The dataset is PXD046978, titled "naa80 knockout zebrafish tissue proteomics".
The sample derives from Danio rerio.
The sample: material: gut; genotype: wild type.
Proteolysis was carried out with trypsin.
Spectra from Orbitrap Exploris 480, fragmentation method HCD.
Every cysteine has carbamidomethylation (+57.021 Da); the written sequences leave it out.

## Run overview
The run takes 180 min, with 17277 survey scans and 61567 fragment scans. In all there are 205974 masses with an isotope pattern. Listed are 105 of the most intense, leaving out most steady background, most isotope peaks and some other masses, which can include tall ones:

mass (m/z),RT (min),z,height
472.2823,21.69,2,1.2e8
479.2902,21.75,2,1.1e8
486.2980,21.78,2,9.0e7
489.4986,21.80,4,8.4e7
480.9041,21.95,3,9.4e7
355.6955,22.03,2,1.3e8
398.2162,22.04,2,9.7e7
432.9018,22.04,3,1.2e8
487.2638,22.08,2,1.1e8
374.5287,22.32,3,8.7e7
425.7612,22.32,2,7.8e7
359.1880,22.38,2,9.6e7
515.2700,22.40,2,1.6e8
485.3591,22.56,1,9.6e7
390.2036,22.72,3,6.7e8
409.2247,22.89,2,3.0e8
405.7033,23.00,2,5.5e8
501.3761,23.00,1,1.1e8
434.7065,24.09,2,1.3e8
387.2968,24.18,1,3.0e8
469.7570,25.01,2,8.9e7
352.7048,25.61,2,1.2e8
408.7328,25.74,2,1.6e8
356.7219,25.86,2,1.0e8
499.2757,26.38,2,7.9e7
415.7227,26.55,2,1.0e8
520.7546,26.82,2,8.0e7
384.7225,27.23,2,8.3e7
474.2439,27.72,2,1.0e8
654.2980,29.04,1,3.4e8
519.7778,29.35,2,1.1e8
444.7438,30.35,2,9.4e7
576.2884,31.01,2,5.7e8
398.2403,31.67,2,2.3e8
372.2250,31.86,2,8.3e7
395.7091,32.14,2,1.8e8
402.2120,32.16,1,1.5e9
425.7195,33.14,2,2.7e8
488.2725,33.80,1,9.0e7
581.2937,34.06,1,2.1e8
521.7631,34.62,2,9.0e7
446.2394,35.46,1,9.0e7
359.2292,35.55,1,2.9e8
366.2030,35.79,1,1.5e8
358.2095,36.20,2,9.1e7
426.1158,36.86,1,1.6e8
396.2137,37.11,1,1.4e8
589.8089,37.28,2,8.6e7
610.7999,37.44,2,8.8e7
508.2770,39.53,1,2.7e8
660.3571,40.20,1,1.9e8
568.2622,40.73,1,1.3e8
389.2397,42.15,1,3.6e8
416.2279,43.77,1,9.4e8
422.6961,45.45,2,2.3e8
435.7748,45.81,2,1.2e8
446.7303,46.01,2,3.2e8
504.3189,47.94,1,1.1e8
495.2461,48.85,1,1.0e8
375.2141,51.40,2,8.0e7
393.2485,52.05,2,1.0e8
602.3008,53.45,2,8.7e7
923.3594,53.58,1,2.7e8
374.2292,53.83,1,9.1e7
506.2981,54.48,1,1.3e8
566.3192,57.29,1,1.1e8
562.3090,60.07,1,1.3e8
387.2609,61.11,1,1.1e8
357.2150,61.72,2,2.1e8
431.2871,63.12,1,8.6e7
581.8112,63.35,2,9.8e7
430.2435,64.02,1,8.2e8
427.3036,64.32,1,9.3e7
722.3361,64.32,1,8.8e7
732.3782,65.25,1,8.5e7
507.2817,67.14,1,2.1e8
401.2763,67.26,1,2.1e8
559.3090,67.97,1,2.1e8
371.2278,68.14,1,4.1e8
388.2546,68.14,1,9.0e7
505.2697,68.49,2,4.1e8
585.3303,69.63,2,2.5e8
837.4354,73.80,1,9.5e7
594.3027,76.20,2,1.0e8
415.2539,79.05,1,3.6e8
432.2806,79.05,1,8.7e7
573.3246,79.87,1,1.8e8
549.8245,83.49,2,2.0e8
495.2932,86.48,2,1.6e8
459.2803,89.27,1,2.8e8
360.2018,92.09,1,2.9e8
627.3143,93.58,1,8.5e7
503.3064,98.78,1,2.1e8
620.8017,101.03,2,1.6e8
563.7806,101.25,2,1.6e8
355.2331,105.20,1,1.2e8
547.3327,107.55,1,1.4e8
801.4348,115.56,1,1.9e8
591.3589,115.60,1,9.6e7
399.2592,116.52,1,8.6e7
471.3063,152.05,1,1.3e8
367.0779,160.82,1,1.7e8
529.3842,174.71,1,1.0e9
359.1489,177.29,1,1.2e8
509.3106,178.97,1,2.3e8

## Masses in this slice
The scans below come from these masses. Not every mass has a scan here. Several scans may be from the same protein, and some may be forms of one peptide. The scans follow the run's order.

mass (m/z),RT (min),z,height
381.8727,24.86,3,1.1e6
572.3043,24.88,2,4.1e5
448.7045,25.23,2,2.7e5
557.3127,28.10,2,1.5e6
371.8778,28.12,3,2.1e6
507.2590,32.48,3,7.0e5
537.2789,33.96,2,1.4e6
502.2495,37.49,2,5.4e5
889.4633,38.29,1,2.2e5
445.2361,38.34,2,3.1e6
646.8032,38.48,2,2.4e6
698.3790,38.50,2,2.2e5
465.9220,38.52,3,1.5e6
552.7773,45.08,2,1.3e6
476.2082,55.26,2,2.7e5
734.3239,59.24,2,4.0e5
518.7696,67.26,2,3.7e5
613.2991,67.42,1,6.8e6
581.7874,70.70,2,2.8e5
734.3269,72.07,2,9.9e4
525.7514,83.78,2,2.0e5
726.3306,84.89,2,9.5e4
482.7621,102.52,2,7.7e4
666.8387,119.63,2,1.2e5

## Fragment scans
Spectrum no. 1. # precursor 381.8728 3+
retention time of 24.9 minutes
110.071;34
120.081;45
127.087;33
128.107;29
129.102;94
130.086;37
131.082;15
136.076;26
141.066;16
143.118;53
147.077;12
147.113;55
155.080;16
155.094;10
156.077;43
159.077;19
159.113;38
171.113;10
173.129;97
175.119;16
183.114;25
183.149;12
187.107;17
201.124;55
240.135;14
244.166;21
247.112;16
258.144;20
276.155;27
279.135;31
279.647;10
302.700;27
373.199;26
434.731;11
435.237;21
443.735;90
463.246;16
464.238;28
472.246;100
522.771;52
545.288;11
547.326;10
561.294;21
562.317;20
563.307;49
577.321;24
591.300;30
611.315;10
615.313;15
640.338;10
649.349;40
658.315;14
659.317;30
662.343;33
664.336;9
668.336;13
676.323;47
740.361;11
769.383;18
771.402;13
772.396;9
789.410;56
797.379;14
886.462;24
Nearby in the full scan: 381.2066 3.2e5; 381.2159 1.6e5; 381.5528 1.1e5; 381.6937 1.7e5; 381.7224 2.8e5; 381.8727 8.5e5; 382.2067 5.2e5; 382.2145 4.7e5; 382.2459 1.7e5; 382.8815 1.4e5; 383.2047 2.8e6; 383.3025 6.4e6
Annotation: {"internal GP-28": 127.087, "y1-18": 129.102, "y1-17": 130.086, "internal TG-28": 131.082, "internal TG-18": 141.066, "y1": 147.113, "internal GP": 155.080, "internal TG": 159.077, "a2": 173.129, "b2-18": 183.114, "b2": 201.124, "b3-18": 240.135, "b3": 258.144, "y2": 276.155, "b8^2": 434.731, "y7^2": 443.735, "y8-18^2": 463.246, "y8^2": 472.246, "y9^2": 522.771, "y4": 561.294, "internal PLDRE": 611.315, "y5-18": 658.315, "y5": 676.323, "internal PLDREE": 740.361, "y6-18": 771.402, "y6": 789.410, "y7": 886.462}
Sequence: VTGPLDREEK
ID confidence: 99%

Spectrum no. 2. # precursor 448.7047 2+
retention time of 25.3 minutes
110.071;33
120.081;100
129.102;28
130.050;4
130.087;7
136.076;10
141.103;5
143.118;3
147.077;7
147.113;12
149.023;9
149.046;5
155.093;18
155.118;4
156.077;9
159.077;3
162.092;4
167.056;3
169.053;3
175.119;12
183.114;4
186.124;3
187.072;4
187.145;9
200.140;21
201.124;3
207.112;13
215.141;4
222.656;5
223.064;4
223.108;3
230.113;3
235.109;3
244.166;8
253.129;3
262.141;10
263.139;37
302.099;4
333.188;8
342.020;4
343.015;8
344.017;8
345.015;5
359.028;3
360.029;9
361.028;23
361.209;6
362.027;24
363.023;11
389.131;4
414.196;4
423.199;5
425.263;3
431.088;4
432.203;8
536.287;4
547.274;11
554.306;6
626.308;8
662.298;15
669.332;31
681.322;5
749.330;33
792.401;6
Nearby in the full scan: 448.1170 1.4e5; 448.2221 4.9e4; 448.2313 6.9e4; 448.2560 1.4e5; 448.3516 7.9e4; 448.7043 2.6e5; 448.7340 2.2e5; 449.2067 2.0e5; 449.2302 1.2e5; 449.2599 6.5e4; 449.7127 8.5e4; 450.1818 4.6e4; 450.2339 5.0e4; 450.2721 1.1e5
Annotation: nothing assigned
Sequence: unidentified

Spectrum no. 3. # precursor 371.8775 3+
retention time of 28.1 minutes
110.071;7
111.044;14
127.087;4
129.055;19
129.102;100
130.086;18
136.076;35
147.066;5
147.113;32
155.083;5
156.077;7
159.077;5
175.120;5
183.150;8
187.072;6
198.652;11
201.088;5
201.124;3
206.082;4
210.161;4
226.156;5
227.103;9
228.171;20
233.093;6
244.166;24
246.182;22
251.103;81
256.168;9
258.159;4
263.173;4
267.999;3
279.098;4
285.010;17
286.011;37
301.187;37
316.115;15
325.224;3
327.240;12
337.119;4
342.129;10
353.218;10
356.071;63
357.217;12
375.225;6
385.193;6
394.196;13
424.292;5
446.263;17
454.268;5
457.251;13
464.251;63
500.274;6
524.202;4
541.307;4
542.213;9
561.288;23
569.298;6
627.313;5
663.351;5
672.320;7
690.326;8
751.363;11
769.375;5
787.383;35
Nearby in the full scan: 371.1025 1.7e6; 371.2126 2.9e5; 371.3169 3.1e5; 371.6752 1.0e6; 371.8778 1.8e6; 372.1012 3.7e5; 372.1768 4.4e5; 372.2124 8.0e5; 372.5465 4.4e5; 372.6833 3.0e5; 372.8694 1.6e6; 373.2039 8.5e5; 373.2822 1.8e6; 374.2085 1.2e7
Annotation: {"y1-18": 129.102, "y1-17": 130.086, "y1": 147.113, "b2-18": 210.161, "b2": 228.171, "y2": 246.182, "internal EDA": 316.115, "internal KVP": 325.224, "b3": 327.240, "internal PED": 342.129, "y3-18": 357.217, "y3": 375.225, "y7-18^2": 385.193, "y7^2": 394.196, "b4": 424.292, "y4": 446.263, "internal KVPE": 454.268, "internal PEDAE": 542.213, "y5": 561.288, "y6-18": 672.320, "y6": 690.326, "y7-18": 769.375, "y7": 787.383}
Sequence: VKVPEDAEVK
ID confidence: 99%

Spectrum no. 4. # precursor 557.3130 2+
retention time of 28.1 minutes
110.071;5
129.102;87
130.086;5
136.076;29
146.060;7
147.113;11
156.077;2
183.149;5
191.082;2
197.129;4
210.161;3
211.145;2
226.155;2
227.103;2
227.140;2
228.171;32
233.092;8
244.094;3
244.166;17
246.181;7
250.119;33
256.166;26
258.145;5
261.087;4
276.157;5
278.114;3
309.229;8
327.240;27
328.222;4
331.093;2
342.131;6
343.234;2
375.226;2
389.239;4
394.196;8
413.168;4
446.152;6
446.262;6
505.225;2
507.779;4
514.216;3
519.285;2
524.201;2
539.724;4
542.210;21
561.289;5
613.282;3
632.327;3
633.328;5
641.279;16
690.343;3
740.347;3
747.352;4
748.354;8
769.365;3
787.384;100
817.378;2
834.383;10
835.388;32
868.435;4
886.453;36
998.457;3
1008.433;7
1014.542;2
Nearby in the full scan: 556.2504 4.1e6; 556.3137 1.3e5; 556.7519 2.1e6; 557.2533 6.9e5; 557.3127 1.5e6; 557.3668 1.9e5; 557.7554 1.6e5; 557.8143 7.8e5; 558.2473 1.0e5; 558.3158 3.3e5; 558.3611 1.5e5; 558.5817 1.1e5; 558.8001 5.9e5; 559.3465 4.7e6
Same neutral mass as scan 3, in a different charge state and at about the same time. Shared peaks include scan 3's b3, y1, y2, y3, y4, y5, y7 and y7^2.
Annotation: {"y1-18": 129.102, "y1-17": 130.086, "y1": 147.113, "b2-18": 210.161, "b2-17": 211.145, "b2": 228.171, "y2": 246.181, "b3-18": 309.229, "b3": 327.240, "internal PED": 342.131, "y3": 375.226, "y7^2": 394.196, "internal PEDA": 413.168, "y4": 446.262, "y9^2": 507.779, "internal PEDAE": 542.210, "y5": 561.289, "internal PEDAEV": 641.279, "y7": 787.384, "b8": 868.435, "y8": 886.453, "y9": 1014.542}
Sequence: VKVPEDAEVK
ID confidence: 99%
Likely co-fragmented peptide: NYSDNELEK/2 at m/z 556.25, with y2 276.157, b2 278.114, y3 389.239, y5 632.327, y6 747.352, y7 834.383

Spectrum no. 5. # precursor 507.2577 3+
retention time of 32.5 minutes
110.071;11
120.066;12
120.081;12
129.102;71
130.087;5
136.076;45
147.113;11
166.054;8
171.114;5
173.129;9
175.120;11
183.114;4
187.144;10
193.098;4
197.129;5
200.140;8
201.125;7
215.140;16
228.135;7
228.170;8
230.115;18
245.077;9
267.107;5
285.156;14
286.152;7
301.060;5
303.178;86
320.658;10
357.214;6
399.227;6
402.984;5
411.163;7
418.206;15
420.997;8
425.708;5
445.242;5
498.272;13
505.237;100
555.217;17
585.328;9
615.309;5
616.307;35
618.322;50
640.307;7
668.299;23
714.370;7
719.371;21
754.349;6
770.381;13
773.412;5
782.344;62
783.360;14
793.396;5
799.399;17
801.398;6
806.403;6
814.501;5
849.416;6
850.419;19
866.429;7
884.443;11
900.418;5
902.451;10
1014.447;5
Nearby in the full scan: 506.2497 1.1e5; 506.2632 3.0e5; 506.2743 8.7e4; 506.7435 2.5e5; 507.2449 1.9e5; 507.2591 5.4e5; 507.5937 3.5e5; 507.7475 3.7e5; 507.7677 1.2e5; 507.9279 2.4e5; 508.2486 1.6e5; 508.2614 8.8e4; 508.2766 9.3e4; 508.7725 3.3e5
Annotation: {"y1": 175.120, "b2": 228.170, "y2-17": 286.152, "y2": 303.178, "b3": 357.214, "y3": 418.206, "y4": 505.237, "b5": 585.328, "y5": 618.322, "b6": 714.370, "y6": 719.371, "a7": 773.412, "b7": 801.398, "y7": 806.403, "b8-18": 884.443, "b8": 902.451}
Sequence: VKEIDESTLSDQR
ID confidence: 99%

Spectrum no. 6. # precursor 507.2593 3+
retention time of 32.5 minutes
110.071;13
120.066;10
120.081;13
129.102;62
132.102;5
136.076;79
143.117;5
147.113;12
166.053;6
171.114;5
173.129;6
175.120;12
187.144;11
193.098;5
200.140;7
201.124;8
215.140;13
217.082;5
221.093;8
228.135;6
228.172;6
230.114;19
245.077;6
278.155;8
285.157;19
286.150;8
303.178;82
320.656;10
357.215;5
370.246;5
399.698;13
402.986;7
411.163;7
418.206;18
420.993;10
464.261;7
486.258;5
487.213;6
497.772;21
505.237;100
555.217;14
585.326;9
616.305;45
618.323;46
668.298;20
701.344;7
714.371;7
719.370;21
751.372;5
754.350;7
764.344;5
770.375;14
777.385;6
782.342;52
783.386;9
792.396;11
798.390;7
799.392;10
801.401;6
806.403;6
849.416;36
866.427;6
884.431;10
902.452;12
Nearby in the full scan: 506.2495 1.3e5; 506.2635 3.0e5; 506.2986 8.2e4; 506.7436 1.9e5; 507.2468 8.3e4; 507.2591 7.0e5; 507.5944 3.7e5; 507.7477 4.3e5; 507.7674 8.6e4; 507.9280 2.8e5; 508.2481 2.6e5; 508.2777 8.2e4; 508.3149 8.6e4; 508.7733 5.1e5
Same precursor as scan 5 and at about the same time. Recurring here: that scan's b8, y1, y2, y3, y4, y5, y6 and y7.
Annotation: {"y1": 175.120, "b2": 228.172, "y2-17": 286.150, "y2": 303.178, "b3": 357.215, "y3": 418.206, "internal KEID": 486.258, "y4": 505.237, "b5": 585.326, "y5": 618.323, "b6": 714.371, "y6": 719.370, "b7-18": 783.386, "b7": 801.401, "y7": 806.403, "b8": 902.452}
Sequence: VKEIDESTLSDQR
ID confidence: 99%

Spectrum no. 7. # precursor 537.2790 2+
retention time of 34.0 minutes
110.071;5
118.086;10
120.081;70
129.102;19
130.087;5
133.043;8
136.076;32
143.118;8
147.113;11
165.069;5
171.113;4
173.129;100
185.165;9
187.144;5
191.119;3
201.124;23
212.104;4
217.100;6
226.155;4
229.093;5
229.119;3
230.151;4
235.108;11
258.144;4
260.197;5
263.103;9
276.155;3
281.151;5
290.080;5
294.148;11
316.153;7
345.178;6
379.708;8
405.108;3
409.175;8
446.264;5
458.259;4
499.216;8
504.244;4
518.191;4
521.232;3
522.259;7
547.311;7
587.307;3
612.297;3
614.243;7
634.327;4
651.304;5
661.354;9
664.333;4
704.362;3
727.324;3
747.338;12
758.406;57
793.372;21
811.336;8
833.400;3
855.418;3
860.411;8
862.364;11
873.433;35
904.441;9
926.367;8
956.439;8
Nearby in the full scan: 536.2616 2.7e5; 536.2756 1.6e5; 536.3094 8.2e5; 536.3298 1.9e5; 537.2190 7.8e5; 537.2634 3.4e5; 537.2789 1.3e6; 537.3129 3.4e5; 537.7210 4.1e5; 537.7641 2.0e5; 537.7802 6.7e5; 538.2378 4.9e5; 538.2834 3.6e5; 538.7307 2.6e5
Annotation: {"y1-18": 129.102, "y1-17": 130.087, "y1": 147.113, "a2": 173.129, "b2": 201.124, "y2": 260.197, "b3": 316.153, "y7^2": 379.708, "y4": 446.264, "internal PNTGE": 499.216, "y5": 547.311, "internal PNTGEI": 612.297, "y6": 661.354, "y7": 758.406, "y8-18": 855.418, "y8": 873.433}
Sequence: SIDPNTGEIK
ID confidence: 99%

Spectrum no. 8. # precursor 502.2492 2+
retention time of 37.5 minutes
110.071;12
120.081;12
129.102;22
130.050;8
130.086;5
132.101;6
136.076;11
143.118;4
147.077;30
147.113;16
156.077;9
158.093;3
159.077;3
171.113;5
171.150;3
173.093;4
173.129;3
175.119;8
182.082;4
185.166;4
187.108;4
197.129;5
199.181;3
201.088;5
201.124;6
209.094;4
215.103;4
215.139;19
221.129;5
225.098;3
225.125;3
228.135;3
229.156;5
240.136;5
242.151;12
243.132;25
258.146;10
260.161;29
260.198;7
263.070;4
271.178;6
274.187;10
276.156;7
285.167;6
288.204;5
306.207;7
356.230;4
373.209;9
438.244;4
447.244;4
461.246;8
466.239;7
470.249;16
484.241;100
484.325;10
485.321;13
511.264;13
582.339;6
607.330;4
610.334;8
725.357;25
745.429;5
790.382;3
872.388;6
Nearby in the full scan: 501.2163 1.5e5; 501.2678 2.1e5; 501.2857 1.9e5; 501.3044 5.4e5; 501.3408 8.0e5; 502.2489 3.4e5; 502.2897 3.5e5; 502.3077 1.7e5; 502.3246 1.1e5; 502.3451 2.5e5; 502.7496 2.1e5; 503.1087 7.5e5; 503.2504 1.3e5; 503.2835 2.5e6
Annotation: {"y1": 132.101, "y2-64": 215.139, "b2": 285.167, "precursor-64^2": 470.249, "b4": 511.264, "a5": 582.339, "b5": 610.334, "b6": 725.357, "b7": 872.388}
Sequence: RQPEVDM(ox)L
ID confidence: 70%

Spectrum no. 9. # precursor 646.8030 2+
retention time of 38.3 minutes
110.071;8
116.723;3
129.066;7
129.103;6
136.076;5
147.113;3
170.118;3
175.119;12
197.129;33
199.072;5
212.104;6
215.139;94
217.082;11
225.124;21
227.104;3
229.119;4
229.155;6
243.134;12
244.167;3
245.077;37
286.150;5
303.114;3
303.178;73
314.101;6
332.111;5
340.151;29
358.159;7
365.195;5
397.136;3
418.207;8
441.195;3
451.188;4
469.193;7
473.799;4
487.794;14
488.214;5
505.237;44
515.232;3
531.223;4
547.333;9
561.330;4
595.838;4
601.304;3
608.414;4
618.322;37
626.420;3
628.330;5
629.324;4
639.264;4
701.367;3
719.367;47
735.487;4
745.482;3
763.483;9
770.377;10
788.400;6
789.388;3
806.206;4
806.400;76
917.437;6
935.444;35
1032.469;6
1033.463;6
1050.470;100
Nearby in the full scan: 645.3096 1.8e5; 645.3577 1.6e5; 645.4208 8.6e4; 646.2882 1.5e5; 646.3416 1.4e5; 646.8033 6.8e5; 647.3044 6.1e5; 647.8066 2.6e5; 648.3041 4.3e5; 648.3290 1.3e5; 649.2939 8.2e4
Compared with scan 5, this peptide measures about 227.16 Da lighter. Recurring here: scan 5's y1, y2, y3, y4, y5, y6 and y7. Moved by the same mass: that scan's b5 to 358.159 (b3 here).
Annotation: {"y1": 175.119, "internal ES-18": 199.072, "a2": 215.139, "internal ES": 217.082, "b2-18": 225.124, "internal ID": 229.119, "b2": 243.134, "internal DE": 245.077, "y2-17": 286.150, "y2": 303.178, "internal DES-18": 314.101, "internal DES": 332.111, "b3-18": 340.151, "b3": 358.159, "y3": 418.207, "b4-18": 469.193, "y4-17": 488.214, "y4": 505.237, "y5": 618.322, "y6": 719.367, "y7": 806.400, "y8-18": 917.437, "y8": 935.444, "y9-18": 1032.469, "y9-18+i": 1033.463, "y9": 1050.470}
Sequence: EIDESTLSDQR
ID confidence: 99%

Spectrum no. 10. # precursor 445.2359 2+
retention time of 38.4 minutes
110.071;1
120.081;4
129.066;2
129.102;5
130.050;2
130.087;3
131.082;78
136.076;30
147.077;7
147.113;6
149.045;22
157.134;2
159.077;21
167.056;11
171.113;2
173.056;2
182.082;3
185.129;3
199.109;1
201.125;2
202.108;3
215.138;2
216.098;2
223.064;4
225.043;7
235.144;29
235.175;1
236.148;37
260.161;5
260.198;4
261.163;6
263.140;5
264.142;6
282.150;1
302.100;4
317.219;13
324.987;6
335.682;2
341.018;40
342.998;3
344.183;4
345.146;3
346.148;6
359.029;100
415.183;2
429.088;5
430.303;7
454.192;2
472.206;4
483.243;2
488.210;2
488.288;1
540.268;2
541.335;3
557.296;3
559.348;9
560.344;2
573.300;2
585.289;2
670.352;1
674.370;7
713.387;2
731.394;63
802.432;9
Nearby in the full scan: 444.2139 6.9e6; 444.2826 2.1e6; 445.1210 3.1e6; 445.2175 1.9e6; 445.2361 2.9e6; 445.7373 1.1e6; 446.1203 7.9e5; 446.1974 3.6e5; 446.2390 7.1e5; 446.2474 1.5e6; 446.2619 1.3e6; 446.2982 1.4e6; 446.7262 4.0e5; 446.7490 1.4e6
Annotation: {"y1-18": 129.102, "y1-17": 130.087, "a2": 131.082, "y1": 147.113, "b2": 159.077, "b3": 216.098, "y2": 260.198, "internal GDE": 302.100, "y3": 317.219, "internal GDEL": 415.183, "y4": 430.303, "y5-18": 541.335, "y5": 559.348, "y6": 674.370, "y7-18": 713.387, "y7": 731.394, "y8": 802.432}
Sequence: SAGDELGLK
ID confidence: 99%

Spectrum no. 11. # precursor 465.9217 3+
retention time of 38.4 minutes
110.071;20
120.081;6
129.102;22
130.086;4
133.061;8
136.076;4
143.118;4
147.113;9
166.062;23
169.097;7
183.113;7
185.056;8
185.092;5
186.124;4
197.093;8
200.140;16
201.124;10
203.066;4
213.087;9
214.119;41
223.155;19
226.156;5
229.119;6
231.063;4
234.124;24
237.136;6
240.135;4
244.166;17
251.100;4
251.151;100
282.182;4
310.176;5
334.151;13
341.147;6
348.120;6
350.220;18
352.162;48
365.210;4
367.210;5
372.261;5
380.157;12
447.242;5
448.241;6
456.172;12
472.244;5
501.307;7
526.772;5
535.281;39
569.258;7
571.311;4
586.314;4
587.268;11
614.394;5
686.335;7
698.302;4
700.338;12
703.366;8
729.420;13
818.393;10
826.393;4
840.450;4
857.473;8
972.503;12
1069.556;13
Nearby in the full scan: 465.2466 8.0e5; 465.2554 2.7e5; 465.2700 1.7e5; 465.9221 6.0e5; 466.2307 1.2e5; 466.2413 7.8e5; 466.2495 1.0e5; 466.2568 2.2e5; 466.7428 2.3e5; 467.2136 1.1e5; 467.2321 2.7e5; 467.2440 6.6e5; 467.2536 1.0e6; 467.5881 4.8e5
Annotation: {"y1-18": 129.102, "y1-17": 130.086, "y1": 147.113, "internal PD-28": 185.092, "a2": 186.124, "b2-17": 197.093, "internal DI-28": 201.124, "internal PD": 213.087, "b2": 214.119, "y2-18": 226.156, "internal DI": 229.119, "y2": 244.166, "b3-17": 310.176, "internal PDQ": 341.147, "y6^2": 365.210, "y3": 372.261, "internal PDQD": 456.172, "y4": 501.307, "y9-17^2": 526.772, "y9^2": 535.281, "internal PDQDI": 569.258, "y5": 614.394, "internal PDQDIE": 698.302, "y6": 729.420, "y7-17": 840.450, "y7": 857.473, "y8": 972.503, "y9": 1069.556}
Sequence: VNIPDQDIEKPK
ID confidence: 99%

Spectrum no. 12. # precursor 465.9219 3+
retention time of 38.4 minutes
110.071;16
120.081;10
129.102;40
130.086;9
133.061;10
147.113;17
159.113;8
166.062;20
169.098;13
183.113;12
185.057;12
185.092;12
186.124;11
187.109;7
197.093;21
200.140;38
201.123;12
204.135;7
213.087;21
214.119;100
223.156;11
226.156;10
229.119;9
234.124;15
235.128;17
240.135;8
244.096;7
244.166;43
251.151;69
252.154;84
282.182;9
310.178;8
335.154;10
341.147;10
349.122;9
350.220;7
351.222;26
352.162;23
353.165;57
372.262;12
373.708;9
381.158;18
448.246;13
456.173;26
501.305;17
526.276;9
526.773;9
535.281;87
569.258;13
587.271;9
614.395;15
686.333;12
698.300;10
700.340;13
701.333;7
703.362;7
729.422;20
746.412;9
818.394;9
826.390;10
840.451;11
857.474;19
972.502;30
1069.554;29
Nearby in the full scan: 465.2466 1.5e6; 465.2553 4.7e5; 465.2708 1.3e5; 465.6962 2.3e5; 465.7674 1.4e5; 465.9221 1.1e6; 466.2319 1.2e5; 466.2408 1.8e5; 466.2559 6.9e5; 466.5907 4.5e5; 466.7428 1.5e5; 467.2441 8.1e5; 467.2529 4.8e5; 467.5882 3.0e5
The same precursor as scan 11 and at about the same time. Recurring here: scan 11's y2, y3, y4, y6, y7, y8, y9 and y9^2.
Annotation: {"y1-18": 129.102, "y1-17": 130.086, "y1": 147.113, "internal PD-28": 185.092, "a2": 186.124, "b2-17": 197.093, "internal DI-28": 201.123, "internal PD": 213.087, "b2": 214.119, "y2-18": 226.156, "internal DI": 229.119, "y2": 244.166, "b3-17": 310.178, "internal PDQ": 341.147, "y3": 372.262, "internal PDQD": 456.173, "y4": 501.305, "y9-18^2": 526.276, "y9-17^2": 526.773, "y9^2": 535.281, "internal PDQDI": 569.258, "internal PDQDIE": 698.300, "y6": 729.422, "y7-17": 840.451, "y7": 857.474, "y8": 972.502, "y9": 1069.554}
Sequence: VNIPDQDIEKPK
ID confidence: 99%

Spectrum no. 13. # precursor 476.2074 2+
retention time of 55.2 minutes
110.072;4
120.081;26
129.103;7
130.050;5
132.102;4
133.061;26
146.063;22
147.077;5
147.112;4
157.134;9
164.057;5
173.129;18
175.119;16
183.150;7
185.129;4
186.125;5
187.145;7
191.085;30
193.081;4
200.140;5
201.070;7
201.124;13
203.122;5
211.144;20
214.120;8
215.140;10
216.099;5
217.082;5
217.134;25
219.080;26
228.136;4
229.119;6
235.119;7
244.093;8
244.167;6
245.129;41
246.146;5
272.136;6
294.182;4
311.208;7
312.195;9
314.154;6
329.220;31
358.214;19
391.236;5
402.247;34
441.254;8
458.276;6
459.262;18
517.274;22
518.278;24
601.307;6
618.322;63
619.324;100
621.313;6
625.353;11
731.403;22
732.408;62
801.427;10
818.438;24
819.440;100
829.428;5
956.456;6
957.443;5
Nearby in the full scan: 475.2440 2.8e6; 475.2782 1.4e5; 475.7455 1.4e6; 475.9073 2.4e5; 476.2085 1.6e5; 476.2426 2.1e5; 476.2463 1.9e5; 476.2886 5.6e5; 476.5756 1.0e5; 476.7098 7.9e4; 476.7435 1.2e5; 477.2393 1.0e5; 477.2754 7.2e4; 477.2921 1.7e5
Annotation: nothing assigned
Sequence: not identified

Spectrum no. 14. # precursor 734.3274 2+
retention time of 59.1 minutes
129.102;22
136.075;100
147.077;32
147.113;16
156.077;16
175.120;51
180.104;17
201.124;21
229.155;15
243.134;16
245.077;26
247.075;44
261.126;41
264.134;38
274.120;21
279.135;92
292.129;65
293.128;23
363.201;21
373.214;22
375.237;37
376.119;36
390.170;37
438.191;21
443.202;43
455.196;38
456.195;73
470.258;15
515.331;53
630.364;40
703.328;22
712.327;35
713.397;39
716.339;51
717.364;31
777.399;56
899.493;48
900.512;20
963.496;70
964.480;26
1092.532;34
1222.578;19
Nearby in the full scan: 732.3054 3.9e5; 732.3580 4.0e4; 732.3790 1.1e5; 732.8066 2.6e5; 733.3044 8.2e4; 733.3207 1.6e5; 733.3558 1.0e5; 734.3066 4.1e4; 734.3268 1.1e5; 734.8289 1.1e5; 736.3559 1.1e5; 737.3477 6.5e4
Annotation: {"y1": 175.120, "b2": 247.075, "b3": 376.119, "y5": 515.331, "y6": 630.364, "y7-64": 713.397, "y7": 777.399, "y9-64": 899.493, "y9": 963.496, "y10": 1092.532}
Sequence: MDEESVM(ox)DAGVIR
ID confidence: 99%

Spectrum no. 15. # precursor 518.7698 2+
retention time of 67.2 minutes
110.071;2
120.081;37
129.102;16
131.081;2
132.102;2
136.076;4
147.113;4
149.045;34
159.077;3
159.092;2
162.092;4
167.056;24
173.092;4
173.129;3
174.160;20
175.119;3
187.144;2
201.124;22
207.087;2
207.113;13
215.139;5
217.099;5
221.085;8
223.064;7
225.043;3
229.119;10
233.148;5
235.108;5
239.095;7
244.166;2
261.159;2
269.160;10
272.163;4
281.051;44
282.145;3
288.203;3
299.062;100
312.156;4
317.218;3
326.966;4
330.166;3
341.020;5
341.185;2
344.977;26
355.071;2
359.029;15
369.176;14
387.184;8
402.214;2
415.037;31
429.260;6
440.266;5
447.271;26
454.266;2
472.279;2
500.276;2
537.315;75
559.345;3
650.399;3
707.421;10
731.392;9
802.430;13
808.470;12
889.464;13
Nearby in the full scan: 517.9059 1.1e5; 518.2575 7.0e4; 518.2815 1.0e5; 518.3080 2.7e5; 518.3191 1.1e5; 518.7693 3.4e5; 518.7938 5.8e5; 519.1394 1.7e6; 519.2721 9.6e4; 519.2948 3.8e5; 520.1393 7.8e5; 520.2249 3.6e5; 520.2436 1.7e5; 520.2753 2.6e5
Against scan 10, this peptide measures about 147.07 Da heavier. Shared peaks include that scan's y1, y3, y5, y7 and y8.
Annotation: {"imm(F)": 120.081, "y1-18": 129.102, "y1": 147.113, "a2": 207.113, "b2-18": 217.099, "b2": 235.108, "y3": 317.218, "y5": 559.345, "y7": 731.392, "y8": 802.430, "y9": 889.464}
Sequence: FSAGDELGLK
ID confidence: 90%

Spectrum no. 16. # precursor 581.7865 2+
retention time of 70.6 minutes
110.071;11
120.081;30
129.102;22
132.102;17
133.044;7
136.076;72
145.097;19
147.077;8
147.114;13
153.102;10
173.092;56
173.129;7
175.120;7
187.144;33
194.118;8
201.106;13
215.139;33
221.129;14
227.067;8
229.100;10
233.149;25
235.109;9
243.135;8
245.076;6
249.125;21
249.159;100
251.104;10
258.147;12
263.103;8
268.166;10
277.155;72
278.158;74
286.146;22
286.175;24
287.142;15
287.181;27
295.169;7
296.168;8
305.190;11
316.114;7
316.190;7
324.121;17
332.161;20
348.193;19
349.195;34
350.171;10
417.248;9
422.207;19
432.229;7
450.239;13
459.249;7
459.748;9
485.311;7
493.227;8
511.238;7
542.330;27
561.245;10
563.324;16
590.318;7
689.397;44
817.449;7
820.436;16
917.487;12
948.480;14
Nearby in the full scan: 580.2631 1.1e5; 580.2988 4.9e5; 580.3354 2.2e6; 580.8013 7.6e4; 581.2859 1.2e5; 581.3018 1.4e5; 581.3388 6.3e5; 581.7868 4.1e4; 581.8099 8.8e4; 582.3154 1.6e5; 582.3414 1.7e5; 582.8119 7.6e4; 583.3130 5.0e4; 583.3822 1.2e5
Annotation: {"imm(F)": 120.081, "y1-18": 129.102, "y1": 147.114, "b2-18": 227.067, "b2": 245.076, "y2-17": 258.147, "b3-18": 324.121, "y8^2": 459.249, "y8^2+i": 459.748, "y4": 485.311, "y5": 542.330, "y6": 689.397, "y7": 820.436, "y8": 917.487}
Sequence: EDPMFGPIQK with an M+1 precursor
ID confidence: 99%

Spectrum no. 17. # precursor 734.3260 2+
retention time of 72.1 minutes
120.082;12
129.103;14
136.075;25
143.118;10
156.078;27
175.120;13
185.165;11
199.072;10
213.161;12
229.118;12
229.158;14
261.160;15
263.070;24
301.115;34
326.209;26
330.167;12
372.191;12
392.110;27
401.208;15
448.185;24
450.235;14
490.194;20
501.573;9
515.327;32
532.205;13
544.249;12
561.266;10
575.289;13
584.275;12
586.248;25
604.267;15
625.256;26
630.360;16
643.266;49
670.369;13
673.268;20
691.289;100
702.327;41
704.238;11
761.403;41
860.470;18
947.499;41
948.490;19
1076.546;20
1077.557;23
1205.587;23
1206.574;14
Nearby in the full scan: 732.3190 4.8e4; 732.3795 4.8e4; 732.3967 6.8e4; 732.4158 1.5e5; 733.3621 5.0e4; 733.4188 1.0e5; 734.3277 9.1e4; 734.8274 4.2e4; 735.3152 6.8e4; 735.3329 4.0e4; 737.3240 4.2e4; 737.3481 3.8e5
Same precursor as scan 14, but 13 min later. A modification may sit on another residue here, which would move the fragments between the two sites. Shared peaks include scan 14's y1, y5 and y6.
Annotation: {"y1": 175.120, "b2-64": 199.072, "b2": 263.070, "b3": 392.110, "y5": 515.327, "y6": 630.360, "precursor-64^2": 702.327, "y7": 761.403, "y8": 860.470, "y9": 947.499, "y10": 1076.546, "y10+i": 1077.557, "y11": 1205.587}
Sequence: M(ox)DEESVMDAGVIR
ID confidence: 99%

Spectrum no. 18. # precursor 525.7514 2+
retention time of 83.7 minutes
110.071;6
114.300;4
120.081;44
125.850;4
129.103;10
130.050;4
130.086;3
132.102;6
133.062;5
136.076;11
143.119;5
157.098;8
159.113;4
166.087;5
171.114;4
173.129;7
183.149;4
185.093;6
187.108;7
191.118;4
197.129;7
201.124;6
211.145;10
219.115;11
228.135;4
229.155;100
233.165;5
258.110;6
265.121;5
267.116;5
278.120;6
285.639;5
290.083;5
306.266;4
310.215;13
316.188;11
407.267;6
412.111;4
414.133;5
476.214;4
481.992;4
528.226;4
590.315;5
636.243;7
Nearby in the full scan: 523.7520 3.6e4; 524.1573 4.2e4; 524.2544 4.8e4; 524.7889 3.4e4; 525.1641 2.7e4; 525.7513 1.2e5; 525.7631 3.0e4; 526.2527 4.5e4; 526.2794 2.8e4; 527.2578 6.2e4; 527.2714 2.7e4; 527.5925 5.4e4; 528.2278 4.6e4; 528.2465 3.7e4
Annotation: {"imm(F)": 120.081, "y1": 132.102, "internal SP-28": 157.098, "internal VS-28": 159.113, "internal SP": 185.093, "internal VS": 187.108, "a2": 191.118, "y2-18": 211.145, "b2": 219.115, "y2": 229.155, "internal QE": 258.110, "internal EC": 290.083, "y3": 316.188, "b4": 476.214, "b5": 636.243}
Sequence: FAQECVSPL
ID confidence: 99%

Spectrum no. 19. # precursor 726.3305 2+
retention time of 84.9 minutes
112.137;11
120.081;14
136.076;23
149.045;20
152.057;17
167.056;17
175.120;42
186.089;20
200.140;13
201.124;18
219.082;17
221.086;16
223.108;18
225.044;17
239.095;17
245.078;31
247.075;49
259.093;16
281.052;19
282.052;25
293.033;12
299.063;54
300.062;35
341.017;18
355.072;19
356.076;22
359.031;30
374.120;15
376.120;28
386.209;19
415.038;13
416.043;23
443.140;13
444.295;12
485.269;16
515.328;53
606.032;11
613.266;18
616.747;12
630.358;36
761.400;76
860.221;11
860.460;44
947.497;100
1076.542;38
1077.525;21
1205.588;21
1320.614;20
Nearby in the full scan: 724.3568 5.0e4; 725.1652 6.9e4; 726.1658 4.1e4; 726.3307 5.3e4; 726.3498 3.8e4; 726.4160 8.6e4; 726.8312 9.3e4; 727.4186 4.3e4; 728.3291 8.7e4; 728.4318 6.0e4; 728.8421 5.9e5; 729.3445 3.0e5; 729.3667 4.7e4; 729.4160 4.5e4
Relative to scan 17, this peptide measures about 15.99 Da lighter. Shared peaks include that scan's y1, y5, y6, y7, y8, y9, y10 and y11. Moved by the same mass: that scan's b2 to 247.075, b3 to 376.120.
Annotation: {"y1": 175.120, "a2": 219.082, "internal DE": 245.078, "b2": 247.075, "internal EE": 259.093, "internal DEE": 374.120, "b3": 376.120, "y4": 444.295, "y5": 515.328, "y6": 630.358, "y7": 761.400, "y8": 860.460, "y9": 947.497, "y10": 1076.542, "y11": 1205.588, "y12": 1320.614}
Sequence: MDEESVMDAGVIR
ID confidence: 99%

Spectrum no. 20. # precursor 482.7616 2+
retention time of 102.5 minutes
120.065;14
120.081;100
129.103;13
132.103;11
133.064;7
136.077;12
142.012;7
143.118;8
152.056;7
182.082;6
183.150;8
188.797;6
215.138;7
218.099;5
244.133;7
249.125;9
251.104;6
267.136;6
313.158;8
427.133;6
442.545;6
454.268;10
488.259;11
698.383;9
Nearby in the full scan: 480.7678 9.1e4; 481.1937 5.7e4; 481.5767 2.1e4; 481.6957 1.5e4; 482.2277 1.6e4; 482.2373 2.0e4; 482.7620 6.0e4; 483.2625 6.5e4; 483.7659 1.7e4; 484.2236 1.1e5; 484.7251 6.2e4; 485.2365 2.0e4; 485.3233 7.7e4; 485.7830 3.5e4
Annotation: {"y1": 120.065, "imm(F)": 120.081, "b2": 244.133, "y2-18": 249.125, "y2": 267.136, "b4": 488.259, "b6": 698.383}
Sequence: KDPFPIFT
ID confidence: 98%

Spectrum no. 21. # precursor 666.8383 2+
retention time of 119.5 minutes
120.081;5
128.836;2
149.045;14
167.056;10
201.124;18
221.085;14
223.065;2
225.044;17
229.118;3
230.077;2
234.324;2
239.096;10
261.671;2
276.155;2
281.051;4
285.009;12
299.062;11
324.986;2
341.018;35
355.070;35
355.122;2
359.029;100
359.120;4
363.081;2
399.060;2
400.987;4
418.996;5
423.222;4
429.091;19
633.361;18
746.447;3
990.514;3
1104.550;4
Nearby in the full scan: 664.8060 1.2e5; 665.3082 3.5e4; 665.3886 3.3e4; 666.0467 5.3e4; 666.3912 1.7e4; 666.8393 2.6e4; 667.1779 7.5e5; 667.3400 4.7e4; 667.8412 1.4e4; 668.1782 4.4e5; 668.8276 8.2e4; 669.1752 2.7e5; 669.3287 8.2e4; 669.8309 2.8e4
Annotation: {"imm(F)": 120.081, "a2": 201.124, "b2": 229.118, "y2": 276.155, "y3": 423.222, "y5": 633.361, "y6": 746.447, "y8": 990.514, "y9": 1104.550}
Sequence: DINDEIPIFEK
ID confidence: 90%

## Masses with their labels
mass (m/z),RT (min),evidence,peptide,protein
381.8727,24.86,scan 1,VTGPLDREEK,cdh17
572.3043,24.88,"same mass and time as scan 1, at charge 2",VTGPLDREEK,cdh17
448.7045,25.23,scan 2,unknown,-
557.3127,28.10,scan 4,VKVPEDAEVK,slc3a2a
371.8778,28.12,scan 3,VKVPEDAEVK,slc3a2a
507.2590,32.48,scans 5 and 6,VKEIDESTLSDQR,Uncharacterized protein isoform X1 (A0AC58JIQ7)
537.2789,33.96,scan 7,SIDPNTGEIK,cdh17
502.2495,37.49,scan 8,RQPEVDM(ox)L (uncertain),"Uncharacterized protein isoform X1 (A0AC58JIQ7), if the peptide is right"
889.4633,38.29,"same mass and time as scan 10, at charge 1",SAGDELGLK,slc3a2a
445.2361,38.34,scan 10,SAGDELGLK,slc3a2a
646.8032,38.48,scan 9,EIDESTLSDQR,Uncharacterized protein isoform X1 (A0AC58JIQ7)
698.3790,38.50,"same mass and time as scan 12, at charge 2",VNIPDQDIEKPK,Uncharacterized protein isoform X1 (A0AC58JIQ7)
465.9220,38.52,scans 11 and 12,VNIPDQDIEKPK,Uncharacterized protein isoform X1 (A0AC58JIQ7)
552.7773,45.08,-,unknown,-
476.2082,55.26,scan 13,unknown,-
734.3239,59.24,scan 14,MDEESVM(ox)DAGVIR,acadsb
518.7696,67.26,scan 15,FSAGDELGLK,slc3a2a
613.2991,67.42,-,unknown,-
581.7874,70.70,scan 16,EDPMFGPIQK with an M+1 precursor,Uncharacterized protein isoform X1 (A0AC58JIQ7)
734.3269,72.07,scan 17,M(ox)DEESVMDAGVIR,acadsb
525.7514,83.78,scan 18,FAQECVSPL,acadsb
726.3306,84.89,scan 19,MDEESVMDAGVIR,acadsb
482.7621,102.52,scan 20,KDPFPIFT,Uncharacterized protein isoform X1 (A0AC58JIQ7)
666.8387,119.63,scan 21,DINDEIPIFEK,cdh17

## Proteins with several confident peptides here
- Scans 1, 7 and 21: 3 peptides of Cadherin-17 precursor (cdh17, A0AB13A8W0). These scans cover residues 344-353, 443-452 and 489-499 of its 868 residues.
- Scans 3, 4, 10 and 15: 3 peptides of Solute carrier family 3 member 2a (slc3a2a, F1QSI9). These scans cover residues 38-47 and 350-359 of its 485 residues.
- Scans 5, 6, 9, 11, 12, 16 and 20: 5 peptides of Uncharacterized protein isoform X1 (zgc:101699, A0AC58JIQ7). These scans cover residues 158-170, 175-182, 280-289 and 469-480 of its 554 residues. Scan 8 may belong here too.
- Scans 14, 17, 18 and 19: 2 peptides of Short/branched chain specific acyl-CoA dehydrogenase, mitochondrial (acadsb, F1QFQ7). These scans cover residues 59-67 and 71-83 of its 422 residues.